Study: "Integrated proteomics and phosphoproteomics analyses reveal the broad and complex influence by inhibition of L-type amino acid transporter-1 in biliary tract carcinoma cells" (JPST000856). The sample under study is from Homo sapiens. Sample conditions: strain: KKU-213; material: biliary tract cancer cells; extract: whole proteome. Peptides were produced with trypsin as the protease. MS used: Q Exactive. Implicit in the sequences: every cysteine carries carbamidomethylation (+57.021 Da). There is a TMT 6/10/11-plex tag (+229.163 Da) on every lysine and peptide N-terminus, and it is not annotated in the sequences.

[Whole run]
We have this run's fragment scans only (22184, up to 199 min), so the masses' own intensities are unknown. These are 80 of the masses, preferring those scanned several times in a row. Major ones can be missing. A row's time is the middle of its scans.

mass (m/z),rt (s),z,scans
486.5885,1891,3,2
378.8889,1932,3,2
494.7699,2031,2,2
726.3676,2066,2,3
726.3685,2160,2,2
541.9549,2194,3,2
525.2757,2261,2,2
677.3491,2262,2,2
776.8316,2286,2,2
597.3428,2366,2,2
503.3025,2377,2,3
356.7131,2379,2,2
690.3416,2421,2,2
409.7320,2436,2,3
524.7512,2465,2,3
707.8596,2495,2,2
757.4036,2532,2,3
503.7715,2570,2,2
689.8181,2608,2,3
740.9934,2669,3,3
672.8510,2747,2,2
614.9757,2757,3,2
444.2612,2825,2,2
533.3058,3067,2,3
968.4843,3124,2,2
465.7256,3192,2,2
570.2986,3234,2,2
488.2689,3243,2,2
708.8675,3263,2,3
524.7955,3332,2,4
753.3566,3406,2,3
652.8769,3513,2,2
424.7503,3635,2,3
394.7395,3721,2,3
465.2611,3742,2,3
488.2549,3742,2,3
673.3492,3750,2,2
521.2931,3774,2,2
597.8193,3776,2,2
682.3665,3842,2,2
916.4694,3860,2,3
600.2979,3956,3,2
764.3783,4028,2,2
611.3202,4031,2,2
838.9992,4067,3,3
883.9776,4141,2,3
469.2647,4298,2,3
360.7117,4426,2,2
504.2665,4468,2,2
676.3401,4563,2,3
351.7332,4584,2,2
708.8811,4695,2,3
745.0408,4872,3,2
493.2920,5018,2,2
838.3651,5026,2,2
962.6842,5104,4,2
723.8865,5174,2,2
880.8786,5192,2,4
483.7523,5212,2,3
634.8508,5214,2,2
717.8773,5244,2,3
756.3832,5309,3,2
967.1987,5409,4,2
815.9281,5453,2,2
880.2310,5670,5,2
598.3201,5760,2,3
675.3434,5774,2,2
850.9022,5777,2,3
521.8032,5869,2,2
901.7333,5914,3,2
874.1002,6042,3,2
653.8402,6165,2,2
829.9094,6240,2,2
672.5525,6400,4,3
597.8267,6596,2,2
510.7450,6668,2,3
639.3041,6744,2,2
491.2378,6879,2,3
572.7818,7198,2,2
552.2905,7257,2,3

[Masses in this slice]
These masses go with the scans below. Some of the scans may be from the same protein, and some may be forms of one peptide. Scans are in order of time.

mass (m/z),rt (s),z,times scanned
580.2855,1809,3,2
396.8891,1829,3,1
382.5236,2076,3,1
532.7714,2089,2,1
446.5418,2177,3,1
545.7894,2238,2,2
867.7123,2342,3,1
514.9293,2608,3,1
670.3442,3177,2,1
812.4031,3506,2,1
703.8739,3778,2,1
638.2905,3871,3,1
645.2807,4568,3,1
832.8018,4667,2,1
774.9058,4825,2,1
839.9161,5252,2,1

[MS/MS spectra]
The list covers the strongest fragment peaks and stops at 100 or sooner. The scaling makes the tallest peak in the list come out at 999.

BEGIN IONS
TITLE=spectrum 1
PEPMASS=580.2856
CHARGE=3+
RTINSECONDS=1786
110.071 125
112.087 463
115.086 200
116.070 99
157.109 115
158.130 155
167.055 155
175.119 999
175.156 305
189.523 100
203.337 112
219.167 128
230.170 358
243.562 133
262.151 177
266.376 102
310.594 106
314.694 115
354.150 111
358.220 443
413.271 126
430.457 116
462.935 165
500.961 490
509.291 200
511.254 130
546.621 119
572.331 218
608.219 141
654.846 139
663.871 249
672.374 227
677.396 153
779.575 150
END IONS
Ions assigned: none
Candidate sequences: no reliable match

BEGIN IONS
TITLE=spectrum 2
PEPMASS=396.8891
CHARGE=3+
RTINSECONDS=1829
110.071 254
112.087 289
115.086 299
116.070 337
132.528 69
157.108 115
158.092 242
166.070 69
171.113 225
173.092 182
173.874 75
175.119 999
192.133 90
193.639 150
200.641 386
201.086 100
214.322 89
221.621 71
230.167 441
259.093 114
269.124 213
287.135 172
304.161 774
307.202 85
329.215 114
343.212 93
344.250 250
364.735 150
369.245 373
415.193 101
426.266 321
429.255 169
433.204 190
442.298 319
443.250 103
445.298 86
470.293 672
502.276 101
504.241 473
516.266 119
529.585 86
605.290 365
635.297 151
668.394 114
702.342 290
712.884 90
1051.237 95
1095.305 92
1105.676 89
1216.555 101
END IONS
Ions assigned: 175.119 -> y1+; 304.161 -> y2+; 470.293 -> b2-NH3+; 504.241 -> y4+; 605.290 -> y5+; 702.342 -> y6+; 112.087 -> imm. R-NH3; 158.092 -> y1-NH3+; 433.204 -> y3+; 173.092 -> TA internal; 287.135 -> y2-NH3+; 193.639 -> b1++; 157.108 -> y1-H2O+; 668.394 -> b4-NH3+; 259.093 -> EE internal; 443.250 -> b6++; 415.193 -> y3-H2O+; 201.086 -> AE internal; 343.212 -> b4++
Candidate sequences:
#1 RTPTAEER: 0.99

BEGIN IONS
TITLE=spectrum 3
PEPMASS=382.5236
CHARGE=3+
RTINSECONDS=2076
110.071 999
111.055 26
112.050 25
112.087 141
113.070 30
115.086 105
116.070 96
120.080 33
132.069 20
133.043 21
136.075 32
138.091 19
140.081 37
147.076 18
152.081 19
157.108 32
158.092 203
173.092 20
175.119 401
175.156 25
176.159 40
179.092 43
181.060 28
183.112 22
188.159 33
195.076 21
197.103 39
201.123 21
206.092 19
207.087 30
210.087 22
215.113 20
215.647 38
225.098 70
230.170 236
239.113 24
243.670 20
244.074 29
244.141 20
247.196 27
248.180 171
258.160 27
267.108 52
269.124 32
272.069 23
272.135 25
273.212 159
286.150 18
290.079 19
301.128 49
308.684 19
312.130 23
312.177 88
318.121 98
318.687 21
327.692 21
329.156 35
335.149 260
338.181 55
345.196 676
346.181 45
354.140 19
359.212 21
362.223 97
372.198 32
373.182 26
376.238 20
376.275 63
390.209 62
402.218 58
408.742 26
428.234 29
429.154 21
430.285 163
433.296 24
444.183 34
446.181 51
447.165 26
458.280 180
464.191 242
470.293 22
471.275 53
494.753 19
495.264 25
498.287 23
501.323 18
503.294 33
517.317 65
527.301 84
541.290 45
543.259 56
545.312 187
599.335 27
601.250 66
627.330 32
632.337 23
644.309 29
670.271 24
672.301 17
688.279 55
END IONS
Ions assigned: 110.071 -> imm. H; 345.196 -> b1+; 175.119 -> y1+; 335.149 -> y2+; 464.191 -> y3+; 230.170 -> cleaved tag; 158.092 -> y1-NH3+; 545.312 -> b3+; 458.280 -> b2+; 430.285 -> a2+; 112.087 -> imm. R-NH3; 318.121 -> y2-NH3+; 527.301 -> b3-H2O+; 225.098 -> SH internal; 601.250 -> y4+; 517.317 -> a3+; 338.181 -> ISH internal; 688.279 -> y5+; 267.108 -> HE internal; 446.181 -> y3-H2O+; 301.128 -> y4++; 197.103 -> SH-CO internal; 157.108 -> y1-H2O+; 207.087 -> SH-H2O internal; 447.165 -> y3-NH3+; 239.113 -> HE-CO internal; 670.271 -> y5-H2O+; 272.069 -> EC-H2O internal; 183.112 -> IS-H2O internal; 133.043 -> imm. C(cam); 201.123 -> IS internal; 290.079 -> EC internal; 354.140 -> SHE internal
Candidate sequences:
#1 DISHECR: 0.99

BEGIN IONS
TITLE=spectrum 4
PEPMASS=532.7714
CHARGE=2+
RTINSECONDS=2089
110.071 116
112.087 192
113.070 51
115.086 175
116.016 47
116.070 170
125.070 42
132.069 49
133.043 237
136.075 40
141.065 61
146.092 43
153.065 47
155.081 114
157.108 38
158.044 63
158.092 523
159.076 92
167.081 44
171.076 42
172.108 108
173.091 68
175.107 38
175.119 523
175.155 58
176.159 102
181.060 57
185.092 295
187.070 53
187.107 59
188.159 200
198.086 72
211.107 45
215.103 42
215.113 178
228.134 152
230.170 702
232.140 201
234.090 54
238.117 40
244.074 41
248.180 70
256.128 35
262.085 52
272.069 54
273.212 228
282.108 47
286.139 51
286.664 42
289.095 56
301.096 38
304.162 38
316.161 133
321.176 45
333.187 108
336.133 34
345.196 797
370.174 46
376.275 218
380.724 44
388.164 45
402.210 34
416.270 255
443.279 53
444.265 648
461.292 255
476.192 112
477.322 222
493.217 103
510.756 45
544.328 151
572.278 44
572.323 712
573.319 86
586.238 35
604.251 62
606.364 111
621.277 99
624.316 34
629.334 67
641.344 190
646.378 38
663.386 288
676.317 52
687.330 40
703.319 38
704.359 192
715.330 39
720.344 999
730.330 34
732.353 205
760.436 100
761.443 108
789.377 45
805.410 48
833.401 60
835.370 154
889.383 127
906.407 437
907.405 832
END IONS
Ions assigned: 720.344 -> y6+; 345.196 -> b1+; 572.323 -> b3+; 230.170 -> cleaved tag; 444.265 -> b2+; 158.092 -> y1-NH3+; 175.119 -> y1+; 416.270 -> a2+; 133.043 -> imm. C(cam); 732.353 -> b4+; 232.140 -> y2+; 112.087 -> imm. R-NH3; 704.359 -> a4+; 215.113 -> y2-NH3+; 228.134 -> VQ internal; 544.328 -> a3+; 316.161 -> y3-NH3+; 476.192 -> y4-NH3+; 333.187 -> y3+; 493.217 -> y4+; 621.277 -> y5+; 159.076 -> TG internal; 604.251 -> y5-NH3+; 141.065 -> TG-H2O internal; 833.401 -> b5+; 289.095 -> QC internal; 234.090 -> CT-CO internal; 262.085 -> CT internal; 805.410 -> a5+; 388.164 -> VQC internal; 244.074 -> CT-H2O internal; 715.330 -> b4-NH3+; 157.108 -> y1-H2O+; 703.319 -> y6-NH3+
Candidate sequences:
#1 DVQCTGR: 0.99

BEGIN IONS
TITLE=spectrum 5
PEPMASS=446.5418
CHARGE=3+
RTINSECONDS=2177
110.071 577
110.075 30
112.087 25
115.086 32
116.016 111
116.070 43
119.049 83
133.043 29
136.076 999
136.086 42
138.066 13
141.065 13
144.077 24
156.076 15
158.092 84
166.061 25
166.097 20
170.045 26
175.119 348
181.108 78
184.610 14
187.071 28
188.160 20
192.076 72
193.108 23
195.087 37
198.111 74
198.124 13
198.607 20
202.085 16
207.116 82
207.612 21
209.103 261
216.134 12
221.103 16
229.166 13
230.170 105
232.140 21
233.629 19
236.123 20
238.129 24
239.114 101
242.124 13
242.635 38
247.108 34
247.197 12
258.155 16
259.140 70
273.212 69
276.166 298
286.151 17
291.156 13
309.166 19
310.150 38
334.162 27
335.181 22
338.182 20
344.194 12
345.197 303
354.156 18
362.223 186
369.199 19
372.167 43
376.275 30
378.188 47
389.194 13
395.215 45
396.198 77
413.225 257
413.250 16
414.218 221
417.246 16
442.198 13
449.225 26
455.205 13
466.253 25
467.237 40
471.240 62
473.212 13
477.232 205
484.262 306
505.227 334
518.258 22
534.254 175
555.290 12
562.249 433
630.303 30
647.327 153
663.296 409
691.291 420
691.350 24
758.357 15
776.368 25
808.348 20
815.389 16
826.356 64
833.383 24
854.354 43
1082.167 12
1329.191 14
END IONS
Ions assigned: 136.076 -> imm. Y; 110.071 -> imm. H; 562.249 -> b3+; 691.291 -> b4+; 663.296 -> a4+; 175.119 -> y1+; 505.227 -> b2+; 484.262 -> y4+; 345.197 -> b1+; 276.166 -> y2+; 209.103 -> AH internal; 413.225 -> y3+; 477.232 -> a2+; 534.254 -> a3+; 647.327 -> y5+; 230.170 -> cleaved tag; 239.114 -> HT internal; 158.092 -> y1-NH3+; 207.116 -> y3++; 181.108 -> AH-CO internal; 396.198 -> y3-NH3+; 198.111 -> y3-H2O++; 259.140 -> y2-NH3+; 826.356 -> a5+; 395.215 -> y3-H2O+; 372.167 -> YAH internal; 854.354 -> b5+; 467.237 -> y4-NH3+; 310.150 -> AHT internal; 242.635 -> y4++; 630.303 -> y5-NH3+; 133.043 -> imm. C(cam); 187.071 -> GE internal; 776.368 -> y6+; 112.087 -> imm. R-NH3; 466.253 -> y4-H2O+; 833.383 -> y7+; 233.629 -> y4-H2O++; 258.155 -> y2-H2O+; 221.103 -> HT-H2O internal; 758.357 -> y6-H2O+; 473.212 -> YAHT internal
Candidate sequences:
#1 DCGEYAHTR: 0.99

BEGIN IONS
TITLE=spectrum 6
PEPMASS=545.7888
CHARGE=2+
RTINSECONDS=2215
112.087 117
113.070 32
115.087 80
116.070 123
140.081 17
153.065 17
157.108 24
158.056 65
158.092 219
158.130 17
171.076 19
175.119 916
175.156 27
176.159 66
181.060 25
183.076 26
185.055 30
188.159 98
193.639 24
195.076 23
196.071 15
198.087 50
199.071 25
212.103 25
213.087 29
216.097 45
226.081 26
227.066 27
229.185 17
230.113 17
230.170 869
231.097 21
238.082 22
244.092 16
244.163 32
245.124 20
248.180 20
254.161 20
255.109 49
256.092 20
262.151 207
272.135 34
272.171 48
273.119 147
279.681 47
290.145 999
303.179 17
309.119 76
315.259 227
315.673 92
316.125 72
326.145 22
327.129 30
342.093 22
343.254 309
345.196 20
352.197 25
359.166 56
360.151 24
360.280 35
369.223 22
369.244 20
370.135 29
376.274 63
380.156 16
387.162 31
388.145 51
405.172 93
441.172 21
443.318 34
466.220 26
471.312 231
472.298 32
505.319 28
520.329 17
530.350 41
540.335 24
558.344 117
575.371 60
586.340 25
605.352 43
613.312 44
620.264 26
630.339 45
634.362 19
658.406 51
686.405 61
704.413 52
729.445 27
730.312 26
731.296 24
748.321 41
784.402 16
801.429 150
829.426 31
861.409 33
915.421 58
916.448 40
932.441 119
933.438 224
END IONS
Ions assigned: 290.145 -> y2+; 175.119 -> y1+; 230.170 -> cleaved tag; 343.254 -> b1+; 471.312 -> b2+; 315.259 -> a1+; 158.092 -> y1-NH3+; 801.429 -> b5+; 273.119 -> y2-NH3+; 112.087 -> imm. R-NH3; 558.344 -> b3+; 405.172 -> y3+; 686.405 -> b4+; 658.406 -> a4+; 388.145 -> y3-NH3+; 198.087 -> QS-H2O internal; 216.097 -> QS internal; 530.350 -> a3+; 748.321 -> y6+; 916.448 -> b6+; 272.135 -> y2-H2O+; 443.318 -> a2+; 387.162 -> y3-H2O+; 730.312 -> y6-H2O+; 620.264 -> y5+; 157.108 -> y1-H2O+; 540.335 -> b3-H2O+; 731.296 -> y6-NH3+; 244.092 -> QN[+0.9840] internal; 784.402 -> b5-NH3+
Candidate sequences:
#1 IQSQN[+0.9840]DR: 0.99

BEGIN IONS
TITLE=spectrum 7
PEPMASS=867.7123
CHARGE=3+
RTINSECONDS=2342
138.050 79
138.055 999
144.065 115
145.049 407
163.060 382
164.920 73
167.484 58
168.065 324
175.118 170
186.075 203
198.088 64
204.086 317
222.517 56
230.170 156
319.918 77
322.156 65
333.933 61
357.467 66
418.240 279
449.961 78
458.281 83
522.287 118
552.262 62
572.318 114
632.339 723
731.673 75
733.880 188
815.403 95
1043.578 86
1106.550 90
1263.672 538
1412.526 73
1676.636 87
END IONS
Ions assigned: none
Candidate sequences: none found

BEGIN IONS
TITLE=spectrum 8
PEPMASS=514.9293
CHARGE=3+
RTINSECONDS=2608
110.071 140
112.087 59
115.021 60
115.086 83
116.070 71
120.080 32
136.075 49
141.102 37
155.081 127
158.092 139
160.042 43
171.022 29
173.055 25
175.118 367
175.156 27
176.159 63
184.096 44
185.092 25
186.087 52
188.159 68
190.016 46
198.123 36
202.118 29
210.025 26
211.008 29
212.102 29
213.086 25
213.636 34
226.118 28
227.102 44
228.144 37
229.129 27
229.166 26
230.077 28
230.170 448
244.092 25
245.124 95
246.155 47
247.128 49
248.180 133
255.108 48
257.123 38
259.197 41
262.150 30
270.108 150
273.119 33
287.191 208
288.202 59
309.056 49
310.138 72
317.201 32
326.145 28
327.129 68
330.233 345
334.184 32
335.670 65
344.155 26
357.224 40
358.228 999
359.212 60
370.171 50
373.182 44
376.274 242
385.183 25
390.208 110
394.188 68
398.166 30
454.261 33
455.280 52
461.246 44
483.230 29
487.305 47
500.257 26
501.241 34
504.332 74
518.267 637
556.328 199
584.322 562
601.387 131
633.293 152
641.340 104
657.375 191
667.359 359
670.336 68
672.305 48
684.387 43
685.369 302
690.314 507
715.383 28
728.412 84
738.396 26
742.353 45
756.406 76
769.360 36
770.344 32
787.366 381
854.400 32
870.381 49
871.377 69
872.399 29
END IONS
Ions assigned: 358.228 -> b2+; 518.267 -> y6+; 584.322 -> b4+; 690.314 -> y8+; 230.170 -> cleaved tag; 787.366 -> y9+; 175.118 -> y1+; 667.359 -> b5-H2O+; 330.233 -> a2+; 685.369 -> b5+; 287.191 -> b1+; 556.328 -> a4+; 657.375 -> a5+; 633.293 -> y7+; 270.108 -> PGD internal; 158.092 -> y1-NH3+; 155.081 -> PG internal; 390.208 -> y4+; 245.124 -> y2-NH3+; 728.412 -> a6+; 756.406 -> b6+; 327.129 -> PGDG internal; 394.188 -> y9++; 112.087 -> imm. R-NH3; 186.087 -> GAG internal; 455.280 -> b3+; 672.305 -> y8-H2O+; 227.102 -> PE internal; 373.182 -> y4-NH3+; 461.246 -> y5+; 259.197 -> a1+; 257.123 -> GAGA internal; 769.360 -> y9-H2O+; 501.241 -> y6-NH3+; 770.344 -> y9-NH3+; 262.150 -> y2+; 398.166 -> PGDGA internal; 230.077 -> GDG internal; 226.118 -> APG internal; 738.396 -> b6-H2O+; 500.257 -> y6-H2O+; 385.183 -> y9-H2O++; 173.055 -> GD internal; 244.092 -> DGA internal
Candidate sequences:
#1 GAPETAPGDGAGASR: 0.99

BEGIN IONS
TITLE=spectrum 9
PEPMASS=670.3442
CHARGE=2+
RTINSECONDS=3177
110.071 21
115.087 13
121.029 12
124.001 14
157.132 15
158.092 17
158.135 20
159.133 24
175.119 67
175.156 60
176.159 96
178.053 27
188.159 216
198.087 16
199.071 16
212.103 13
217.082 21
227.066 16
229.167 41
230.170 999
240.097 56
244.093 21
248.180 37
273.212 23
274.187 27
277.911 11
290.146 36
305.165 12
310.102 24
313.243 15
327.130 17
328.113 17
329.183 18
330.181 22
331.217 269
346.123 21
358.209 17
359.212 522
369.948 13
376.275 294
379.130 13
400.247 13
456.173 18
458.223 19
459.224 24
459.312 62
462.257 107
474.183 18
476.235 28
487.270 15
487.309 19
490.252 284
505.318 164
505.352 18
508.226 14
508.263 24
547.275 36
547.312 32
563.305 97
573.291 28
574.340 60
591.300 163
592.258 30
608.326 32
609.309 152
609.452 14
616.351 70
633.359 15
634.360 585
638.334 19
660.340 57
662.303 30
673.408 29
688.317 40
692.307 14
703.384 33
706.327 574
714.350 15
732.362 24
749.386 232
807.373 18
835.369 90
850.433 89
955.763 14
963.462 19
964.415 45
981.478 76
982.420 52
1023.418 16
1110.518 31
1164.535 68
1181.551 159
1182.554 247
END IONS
Ions assigned: 230.170 -> cleaved tag; 634.360 -> y3+; 706.327 -> b4+; 359.212 -> b1+; 376.275 -> y1+; 490.252 -> b2+; 331.217 -> a1+; 749.386 -> y4+; 505.318 -> y2+; 591.300 -> b3+; 462.257 -> a2+; 563.305 -> a3+; 835.369 -> b5+; 850.433 -> y5+; 981.478 -> y6+; 616.351 -> y3-H2O+; 964.415 -> b6+; 688.317 -> b4-H2O+; 573.291 -> b3-H2O+; 732.362 -> y4-NH3+; 346.123 -> TN[+0.9840]E internal; 217.082 -> TN[+0.9840] internal; 487.309 -> y2-H2O+; 963.462 -> y6-H2O+; 807.373 -> a5+; 328.113 -> TN[+0.9840]E-H2O internal; 199.071 -> TN[+0.9840]-H2O internal
Candidate sequences:
#1 EMTN[+0.9840]EEK: 0.99

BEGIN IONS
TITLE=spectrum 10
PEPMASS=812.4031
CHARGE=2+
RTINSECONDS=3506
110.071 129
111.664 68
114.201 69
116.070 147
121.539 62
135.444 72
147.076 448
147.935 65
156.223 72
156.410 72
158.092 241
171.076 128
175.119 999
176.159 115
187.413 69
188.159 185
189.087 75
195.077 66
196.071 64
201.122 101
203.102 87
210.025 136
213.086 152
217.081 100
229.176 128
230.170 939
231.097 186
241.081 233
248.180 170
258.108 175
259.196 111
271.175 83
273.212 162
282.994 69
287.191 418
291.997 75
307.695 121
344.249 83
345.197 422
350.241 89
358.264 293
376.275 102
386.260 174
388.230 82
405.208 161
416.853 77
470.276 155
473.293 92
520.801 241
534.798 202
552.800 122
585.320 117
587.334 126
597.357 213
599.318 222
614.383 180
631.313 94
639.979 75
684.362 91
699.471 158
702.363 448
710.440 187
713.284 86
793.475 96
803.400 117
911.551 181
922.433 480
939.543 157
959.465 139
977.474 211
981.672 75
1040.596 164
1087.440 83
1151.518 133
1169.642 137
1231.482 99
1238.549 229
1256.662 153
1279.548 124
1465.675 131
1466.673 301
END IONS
Ions assigned: 175.119 -> y1+; 230.170 -> cleaved tag; 702.363 -> b5+; 287.191 -> b1+; 358.264 -> a2+; 158.092 -> y1-NH3+; 1238.549 -> y11+; 977.474 -> b8+; 386.260 -> b2+; 405.208 -> y3+; 959.465 -> b8-H2O+; 1151.518 -> y10+; 587.334 -> b4+; 803.400 -> b6+; 259.196 -> a1+; 473.293 -> b3+
Candidate sequences:
#1 GVSNDTSSLETER: 0.99

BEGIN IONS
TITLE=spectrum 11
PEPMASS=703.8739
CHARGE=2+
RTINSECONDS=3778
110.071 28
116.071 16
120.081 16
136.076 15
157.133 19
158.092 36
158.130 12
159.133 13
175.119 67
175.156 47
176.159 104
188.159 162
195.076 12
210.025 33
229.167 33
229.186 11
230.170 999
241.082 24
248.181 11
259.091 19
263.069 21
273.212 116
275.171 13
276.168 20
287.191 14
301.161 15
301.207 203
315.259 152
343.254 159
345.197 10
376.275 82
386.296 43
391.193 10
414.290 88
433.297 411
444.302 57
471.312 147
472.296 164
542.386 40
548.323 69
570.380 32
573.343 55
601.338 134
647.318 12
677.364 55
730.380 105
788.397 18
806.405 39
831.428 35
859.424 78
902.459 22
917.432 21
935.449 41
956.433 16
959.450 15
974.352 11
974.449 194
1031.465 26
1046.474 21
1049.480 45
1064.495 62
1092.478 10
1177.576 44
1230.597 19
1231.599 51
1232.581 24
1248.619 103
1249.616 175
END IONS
Ions assigned: 230.170 -> cleaved tag; 433.297 -> y2+; 974.449 -> b6+; 472.296 -> b2+; 343.254 -> b1+; 315.259 -> a1+; 601.338 -> b3+; 730.380 -> b4+; 376.275 -> y1+; 859.424 -> b5+; 548.323 -> y3+; 1064.495 -> y7+; 444.302 -> a2+; 573.343 -> a3+; 677.364 -> y4+; 935.449 -> y6+; 806.405 -> y5+; 831.428 -> a5+; 1031.465 -> b7+; 917.432 -> y6-H2O+; 1046.474 -> y7-H2O+; 788.397 -> y5-H2O+; 956.433 -> b6-H2O+
Candidate sequences:
#1 LEEEEDGK: 0.99

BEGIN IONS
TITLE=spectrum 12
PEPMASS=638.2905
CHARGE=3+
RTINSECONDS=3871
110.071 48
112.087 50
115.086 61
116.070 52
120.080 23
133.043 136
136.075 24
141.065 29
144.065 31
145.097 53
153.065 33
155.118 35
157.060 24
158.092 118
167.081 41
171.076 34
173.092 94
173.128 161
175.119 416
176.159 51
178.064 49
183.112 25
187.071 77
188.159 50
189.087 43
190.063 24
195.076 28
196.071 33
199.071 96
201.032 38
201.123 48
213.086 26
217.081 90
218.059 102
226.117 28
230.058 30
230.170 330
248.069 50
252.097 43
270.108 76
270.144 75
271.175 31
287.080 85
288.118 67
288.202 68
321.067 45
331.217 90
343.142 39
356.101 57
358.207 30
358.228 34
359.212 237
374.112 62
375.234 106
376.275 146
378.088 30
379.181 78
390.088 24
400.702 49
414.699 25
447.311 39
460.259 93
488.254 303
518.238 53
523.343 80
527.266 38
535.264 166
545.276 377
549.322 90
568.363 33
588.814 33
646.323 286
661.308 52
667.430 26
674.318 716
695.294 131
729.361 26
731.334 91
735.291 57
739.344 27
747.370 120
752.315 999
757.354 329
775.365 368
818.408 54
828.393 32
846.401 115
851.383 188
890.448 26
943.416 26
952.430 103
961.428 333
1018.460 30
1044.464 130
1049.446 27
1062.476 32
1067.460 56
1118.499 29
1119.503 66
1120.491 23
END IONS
Ions assigned: 752.315 -> y6+; 674.318 -> b4+; 175.119 -> y1+; 545.276 -> b3+; 775.365 -> b5+; 961.428 -> b7+; 230.170 -> cleaved tag; 757.354 -> b5-H2O+; 488.254 -> b2+; 646.323 -> a4+; 359.212 -> b1+; 851.383 -> y7+; 535.264 -> y4+; 173.128 -> TV-CO internal; 133.043 -> imm. C(cam); 695.294 -> y5+; 1044.464 -> b8-H2O+; 747.370 -> a5+; 158.092 -> y1-NH3+; 846.401 -> b6+; 375.234 -> y3+; 952.430 -> y8+; 218.059 -> GC internal; 199.071 -> DT-H2O internal; 173.092 -> TA internal; 460.259 -> a2+; 217.081 -> DT internal; 331.217 -> a1+; 187.071 -> EG internal; 270.108 -> GET-H2O internal; 288.202 -> y2+; 288.118 -> GET internal; 735.291 -> y6-NH3+; 1067.460 -> y9+; 818.408 -> a6+; 518.238 -> y4-NH3+; 145.097 -> TA-CO internal; 112.087 -> imm. R-NH3; 248.069 -> CS internal; 201.123 -> TV internal; 321.067 -> CC internal; 189.087 -> DT-CO internal; 527.266 -> b3-H2O+; 828.393 -> b6-H2O+; 1062.476 -> b8+; 271.175 -> y2-NH3+; 378.088 -> GCC internal; 358.207 -> y3-NH3+; 230.058 -> CS-H2O internal; 1049.446 -> y9-H2O+; 943.416 -> b7-H2O+; 183.112 -> TV-H2O internal; 190.063 -> GC-CO internal; 1120.491 -> y10-H2O+
Candidate sequences:
#1 EEGETADTVGCCSLR: 0.99

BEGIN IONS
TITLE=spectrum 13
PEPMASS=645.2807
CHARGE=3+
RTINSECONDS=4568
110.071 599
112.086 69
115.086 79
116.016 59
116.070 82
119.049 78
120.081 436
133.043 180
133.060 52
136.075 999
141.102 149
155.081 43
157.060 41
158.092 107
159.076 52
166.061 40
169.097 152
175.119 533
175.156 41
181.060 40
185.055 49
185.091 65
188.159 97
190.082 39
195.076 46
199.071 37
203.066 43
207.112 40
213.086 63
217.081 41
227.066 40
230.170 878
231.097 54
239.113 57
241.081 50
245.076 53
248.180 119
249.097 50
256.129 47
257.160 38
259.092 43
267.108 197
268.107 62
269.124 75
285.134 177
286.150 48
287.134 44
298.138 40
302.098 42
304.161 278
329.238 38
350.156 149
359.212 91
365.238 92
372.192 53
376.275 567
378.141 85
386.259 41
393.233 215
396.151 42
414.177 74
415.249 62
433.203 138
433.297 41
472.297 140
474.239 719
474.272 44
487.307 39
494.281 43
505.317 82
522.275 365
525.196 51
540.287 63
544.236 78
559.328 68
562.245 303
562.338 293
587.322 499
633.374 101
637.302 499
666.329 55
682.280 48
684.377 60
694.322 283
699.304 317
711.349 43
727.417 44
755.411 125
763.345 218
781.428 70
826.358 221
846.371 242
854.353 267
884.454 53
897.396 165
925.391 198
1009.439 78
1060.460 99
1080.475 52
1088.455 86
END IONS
Ions assigned: 136.075 -> imm. Y; 230.170 -> cleaved tag; 110.071 -> imm. H; 175.119 -> y1+; 637.302 -> b3+; 120.081 -> imm. F; 522.275 -> b2+; 699.304 -> y5+; 562.245 -> y4+; 694.322 -> b4+; 304.161 -> y2+; 854.353 -> b5+; 846.371 -> y6+; 826.358 -> a5+; 393.233 -> b1+; 925.391 -> b6+; 267.108 -> HE internal; 133.043 -> imm. C(cam); 285.134 -> FH internal; 897.396 -> a6+; 350.156 -> y5++; 433.203 -> y3+; 158.092 -> y1-NH3+; 1060.460 -> a7+; 365.238 -> a1+; 1088.455 -> b7+; 378.141 -> HEE-H2O internal; 544.236 -> y4-H2O+; 1009.439 -> y7+; 414.177 -> FHE internal; 112.086 -> imm. R-NH3; 239.113 -> HE-CO internal; 666.329 -> a4+; 231.097 -> EE-CO internal; 245.076 -> EN[+0.9840] internal; 1080.475 -> y8+; 525.196 -> HEEE internal; 249.097 -> HE-H2O internal; 241.081 -> EE-H2O internal; 286.150 -> y2-H2O+; 682.280 -> y5-NH3+; 287.134 -> y2-NH3+; 259.092 -> EE internal; 494.281 -> a2+; 396.151 -> HEE internal; 302.098 -> EN[+0.9840]G internal; 217.081 -> EN[+0.9840]-CO internal; 227.066 -> EN[+0.9840]-H2O internal
Candidate sequences:
#1 YEN[+0.9840]GCAYFHEEER: 0.99

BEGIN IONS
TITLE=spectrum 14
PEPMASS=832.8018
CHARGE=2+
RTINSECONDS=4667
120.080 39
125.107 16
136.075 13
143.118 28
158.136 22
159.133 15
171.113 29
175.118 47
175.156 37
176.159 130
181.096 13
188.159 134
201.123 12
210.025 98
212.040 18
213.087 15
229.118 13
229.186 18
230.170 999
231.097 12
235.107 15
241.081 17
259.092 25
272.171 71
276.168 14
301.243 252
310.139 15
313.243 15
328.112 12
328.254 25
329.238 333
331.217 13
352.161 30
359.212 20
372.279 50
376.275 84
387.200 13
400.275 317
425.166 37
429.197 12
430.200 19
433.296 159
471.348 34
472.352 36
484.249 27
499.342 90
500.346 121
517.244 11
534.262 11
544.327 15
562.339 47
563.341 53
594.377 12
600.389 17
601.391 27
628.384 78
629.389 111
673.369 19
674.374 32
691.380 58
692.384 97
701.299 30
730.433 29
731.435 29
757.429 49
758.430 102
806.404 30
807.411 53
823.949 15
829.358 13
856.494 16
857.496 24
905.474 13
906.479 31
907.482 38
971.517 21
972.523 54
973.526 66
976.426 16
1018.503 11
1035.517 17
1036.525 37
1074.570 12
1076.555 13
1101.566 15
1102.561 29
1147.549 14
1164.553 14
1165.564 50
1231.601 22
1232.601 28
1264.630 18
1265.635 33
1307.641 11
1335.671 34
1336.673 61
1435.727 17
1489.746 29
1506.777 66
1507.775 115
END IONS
Ions assigned: none
Candidate sequences: not identified
Part of the spectrum fits: VAVEEVDEEGK (2+, m/z 831.45): 376.275 -> y1+; 400.275 -> b2+; 433.296 -> y2+; 499.342 -> b3+; 562.339 -> y3+; 628.384 -> b4+; 691.380 -> y4+; 757.429 -> b5+; 806.404 -> y5+; 856.494 -> b6+; 905.474 -> y6+

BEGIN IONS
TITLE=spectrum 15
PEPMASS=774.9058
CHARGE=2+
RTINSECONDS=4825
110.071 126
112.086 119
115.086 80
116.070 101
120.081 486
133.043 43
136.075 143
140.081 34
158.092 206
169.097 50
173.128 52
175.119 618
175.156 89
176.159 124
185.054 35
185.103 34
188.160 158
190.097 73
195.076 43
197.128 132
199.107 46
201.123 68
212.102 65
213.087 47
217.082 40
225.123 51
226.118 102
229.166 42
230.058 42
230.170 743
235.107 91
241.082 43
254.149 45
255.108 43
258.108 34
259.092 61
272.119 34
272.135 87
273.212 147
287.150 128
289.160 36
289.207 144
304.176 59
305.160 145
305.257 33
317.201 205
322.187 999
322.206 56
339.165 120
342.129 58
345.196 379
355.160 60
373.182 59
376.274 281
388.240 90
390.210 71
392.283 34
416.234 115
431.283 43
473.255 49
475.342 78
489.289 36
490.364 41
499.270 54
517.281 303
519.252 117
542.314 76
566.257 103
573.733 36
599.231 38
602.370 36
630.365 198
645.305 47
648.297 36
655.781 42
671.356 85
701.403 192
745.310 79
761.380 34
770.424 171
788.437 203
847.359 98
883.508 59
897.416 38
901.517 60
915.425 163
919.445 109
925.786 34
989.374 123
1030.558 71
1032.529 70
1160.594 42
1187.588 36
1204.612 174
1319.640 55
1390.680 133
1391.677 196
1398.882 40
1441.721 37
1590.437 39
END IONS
Ions assigned: 230.170 -> cleaved tag; 175.119 -> y1+; 345.196 -> b1+; 517.281 -> b3+; 158.092 -> y1-NH3+; 317.201 -> a1+; 788.437 -> b6+; 630.365 -> b4+; 701.403 -> b5+; 1204.612 -> y11+; 770.424 -> b6-H2O+; 112.086 -> imm. R-NH3; 519.252 -> y4+; 416.234 -> b2+; 919.445 -> y8+; 388.240 -> a2+; 272.135 -> y2-NH3+; 390.210 -> y3+; 1030.558 -> b8+; 1032.529 -> y9+; 901.517 -> b7+; 373.182 -> y3-NH3+; 883.508 -> b7-H2O+; 499.270 -> b3-H2O+; 602.370 -> a4+; 648.297 -> y5+; 1187.588 -> y11-NH3+; 289.160 -> y2+; 489.289 -> a3+; 761.380 -> y6+
Candidate sequences:
#1 DATIASLEETNR: 0.99

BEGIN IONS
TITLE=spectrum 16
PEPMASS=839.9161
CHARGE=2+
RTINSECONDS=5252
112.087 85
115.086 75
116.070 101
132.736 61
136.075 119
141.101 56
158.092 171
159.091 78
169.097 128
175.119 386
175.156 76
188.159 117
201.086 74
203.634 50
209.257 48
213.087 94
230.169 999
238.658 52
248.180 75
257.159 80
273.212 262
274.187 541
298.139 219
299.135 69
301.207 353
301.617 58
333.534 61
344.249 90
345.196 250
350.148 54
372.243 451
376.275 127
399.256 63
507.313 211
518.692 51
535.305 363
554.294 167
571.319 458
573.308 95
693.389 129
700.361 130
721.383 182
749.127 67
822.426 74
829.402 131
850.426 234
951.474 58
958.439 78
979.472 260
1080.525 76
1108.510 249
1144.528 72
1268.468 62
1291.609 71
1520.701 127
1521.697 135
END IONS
Ions assigned: 230.169 -> cleaved tag; 274.187 -> y2+; 571.319 -> y5+; 372.243 -> b2+; 175.119 -> y1+; 535.305 -> b3+; 301.207 -> b1+; 273.212 -> a1+; 979.472 -> b6+; 1108.510 -> b7+; 850.426 -> b5+; 298.139 -> EPA internal; 507.313 -> a3+; 721.383 -> b4+; 158.092 -> y1-NH3+; 554.294 -> y5-NH3+; 829.402 -> y7+; 700.361 -> y6+; 693.389 -> a4+; 169.097 -> PA internal; 136.075 -> imm. Y; 344.249 -> a2+; 112.087 -> imm. R-NH3; 257.159 -> y2-NH3+; 159.091 -> imm. W; 958.439 -> y8+; 201.086 -> AE internal; 1144.528 -> y9+; 951.474 -> a6+; 141.101 -> PA-CO internal; 350.148 -> YW internal
Candidate sequences:
#1 AAYWEEEPAEVR: 0.99

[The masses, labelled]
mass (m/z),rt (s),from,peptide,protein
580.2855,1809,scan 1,unknown,-
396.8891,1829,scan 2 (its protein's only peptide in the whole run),RTPTAEER,FTO (rests on one peptide)
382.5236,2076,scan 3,DISHECR,ZNF106
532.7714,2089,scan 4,DVQCTGR,PFAS
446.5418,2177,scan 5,DCGEYAHTR,MRPS2
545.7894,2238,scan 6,IQSQN[+0.9840]DR,LARS1
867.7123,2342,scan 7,unknown,-
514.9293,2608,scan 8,GAPETAPGDGAGASR,ROCK2
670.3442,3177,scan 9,EMTN[+0.9840]EEK,TOP1
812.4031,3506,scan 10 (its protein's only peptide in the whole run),GVSNDTSSLETER,EHMT2 (rests on one peptide)
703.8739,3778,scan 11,LEEEEDGK,TOP1
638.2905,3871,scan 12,EEGETADTVGCCSLR,TOP1
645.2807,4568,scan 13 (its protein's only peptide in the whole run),YEN[+0.9840]GCAYFHEEER,PDXDC1 (or a close relative) (rests on one peptide)
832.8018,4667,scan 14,unknown,-
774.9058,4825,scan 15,DATIASLEETNR,ROCK2
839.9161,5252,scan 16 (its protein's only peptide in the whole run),AAYWEEEPAEVR,SEC23IP (rests on one peptide)

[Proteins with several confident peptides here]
- Scans 8 and 15: 2 peptides of Rho-associated protein kinase 2 (ROCK2, O75116). These scans cover residues 12-26 and 965-976 of its 1388 residues.
- Scans 9, 11 and 12: 3 peptides of DNA topoisomerase 1 (TOP1, P11387). These scans cover residues 165-172, 285-291 and 494-508 of its 765 residues.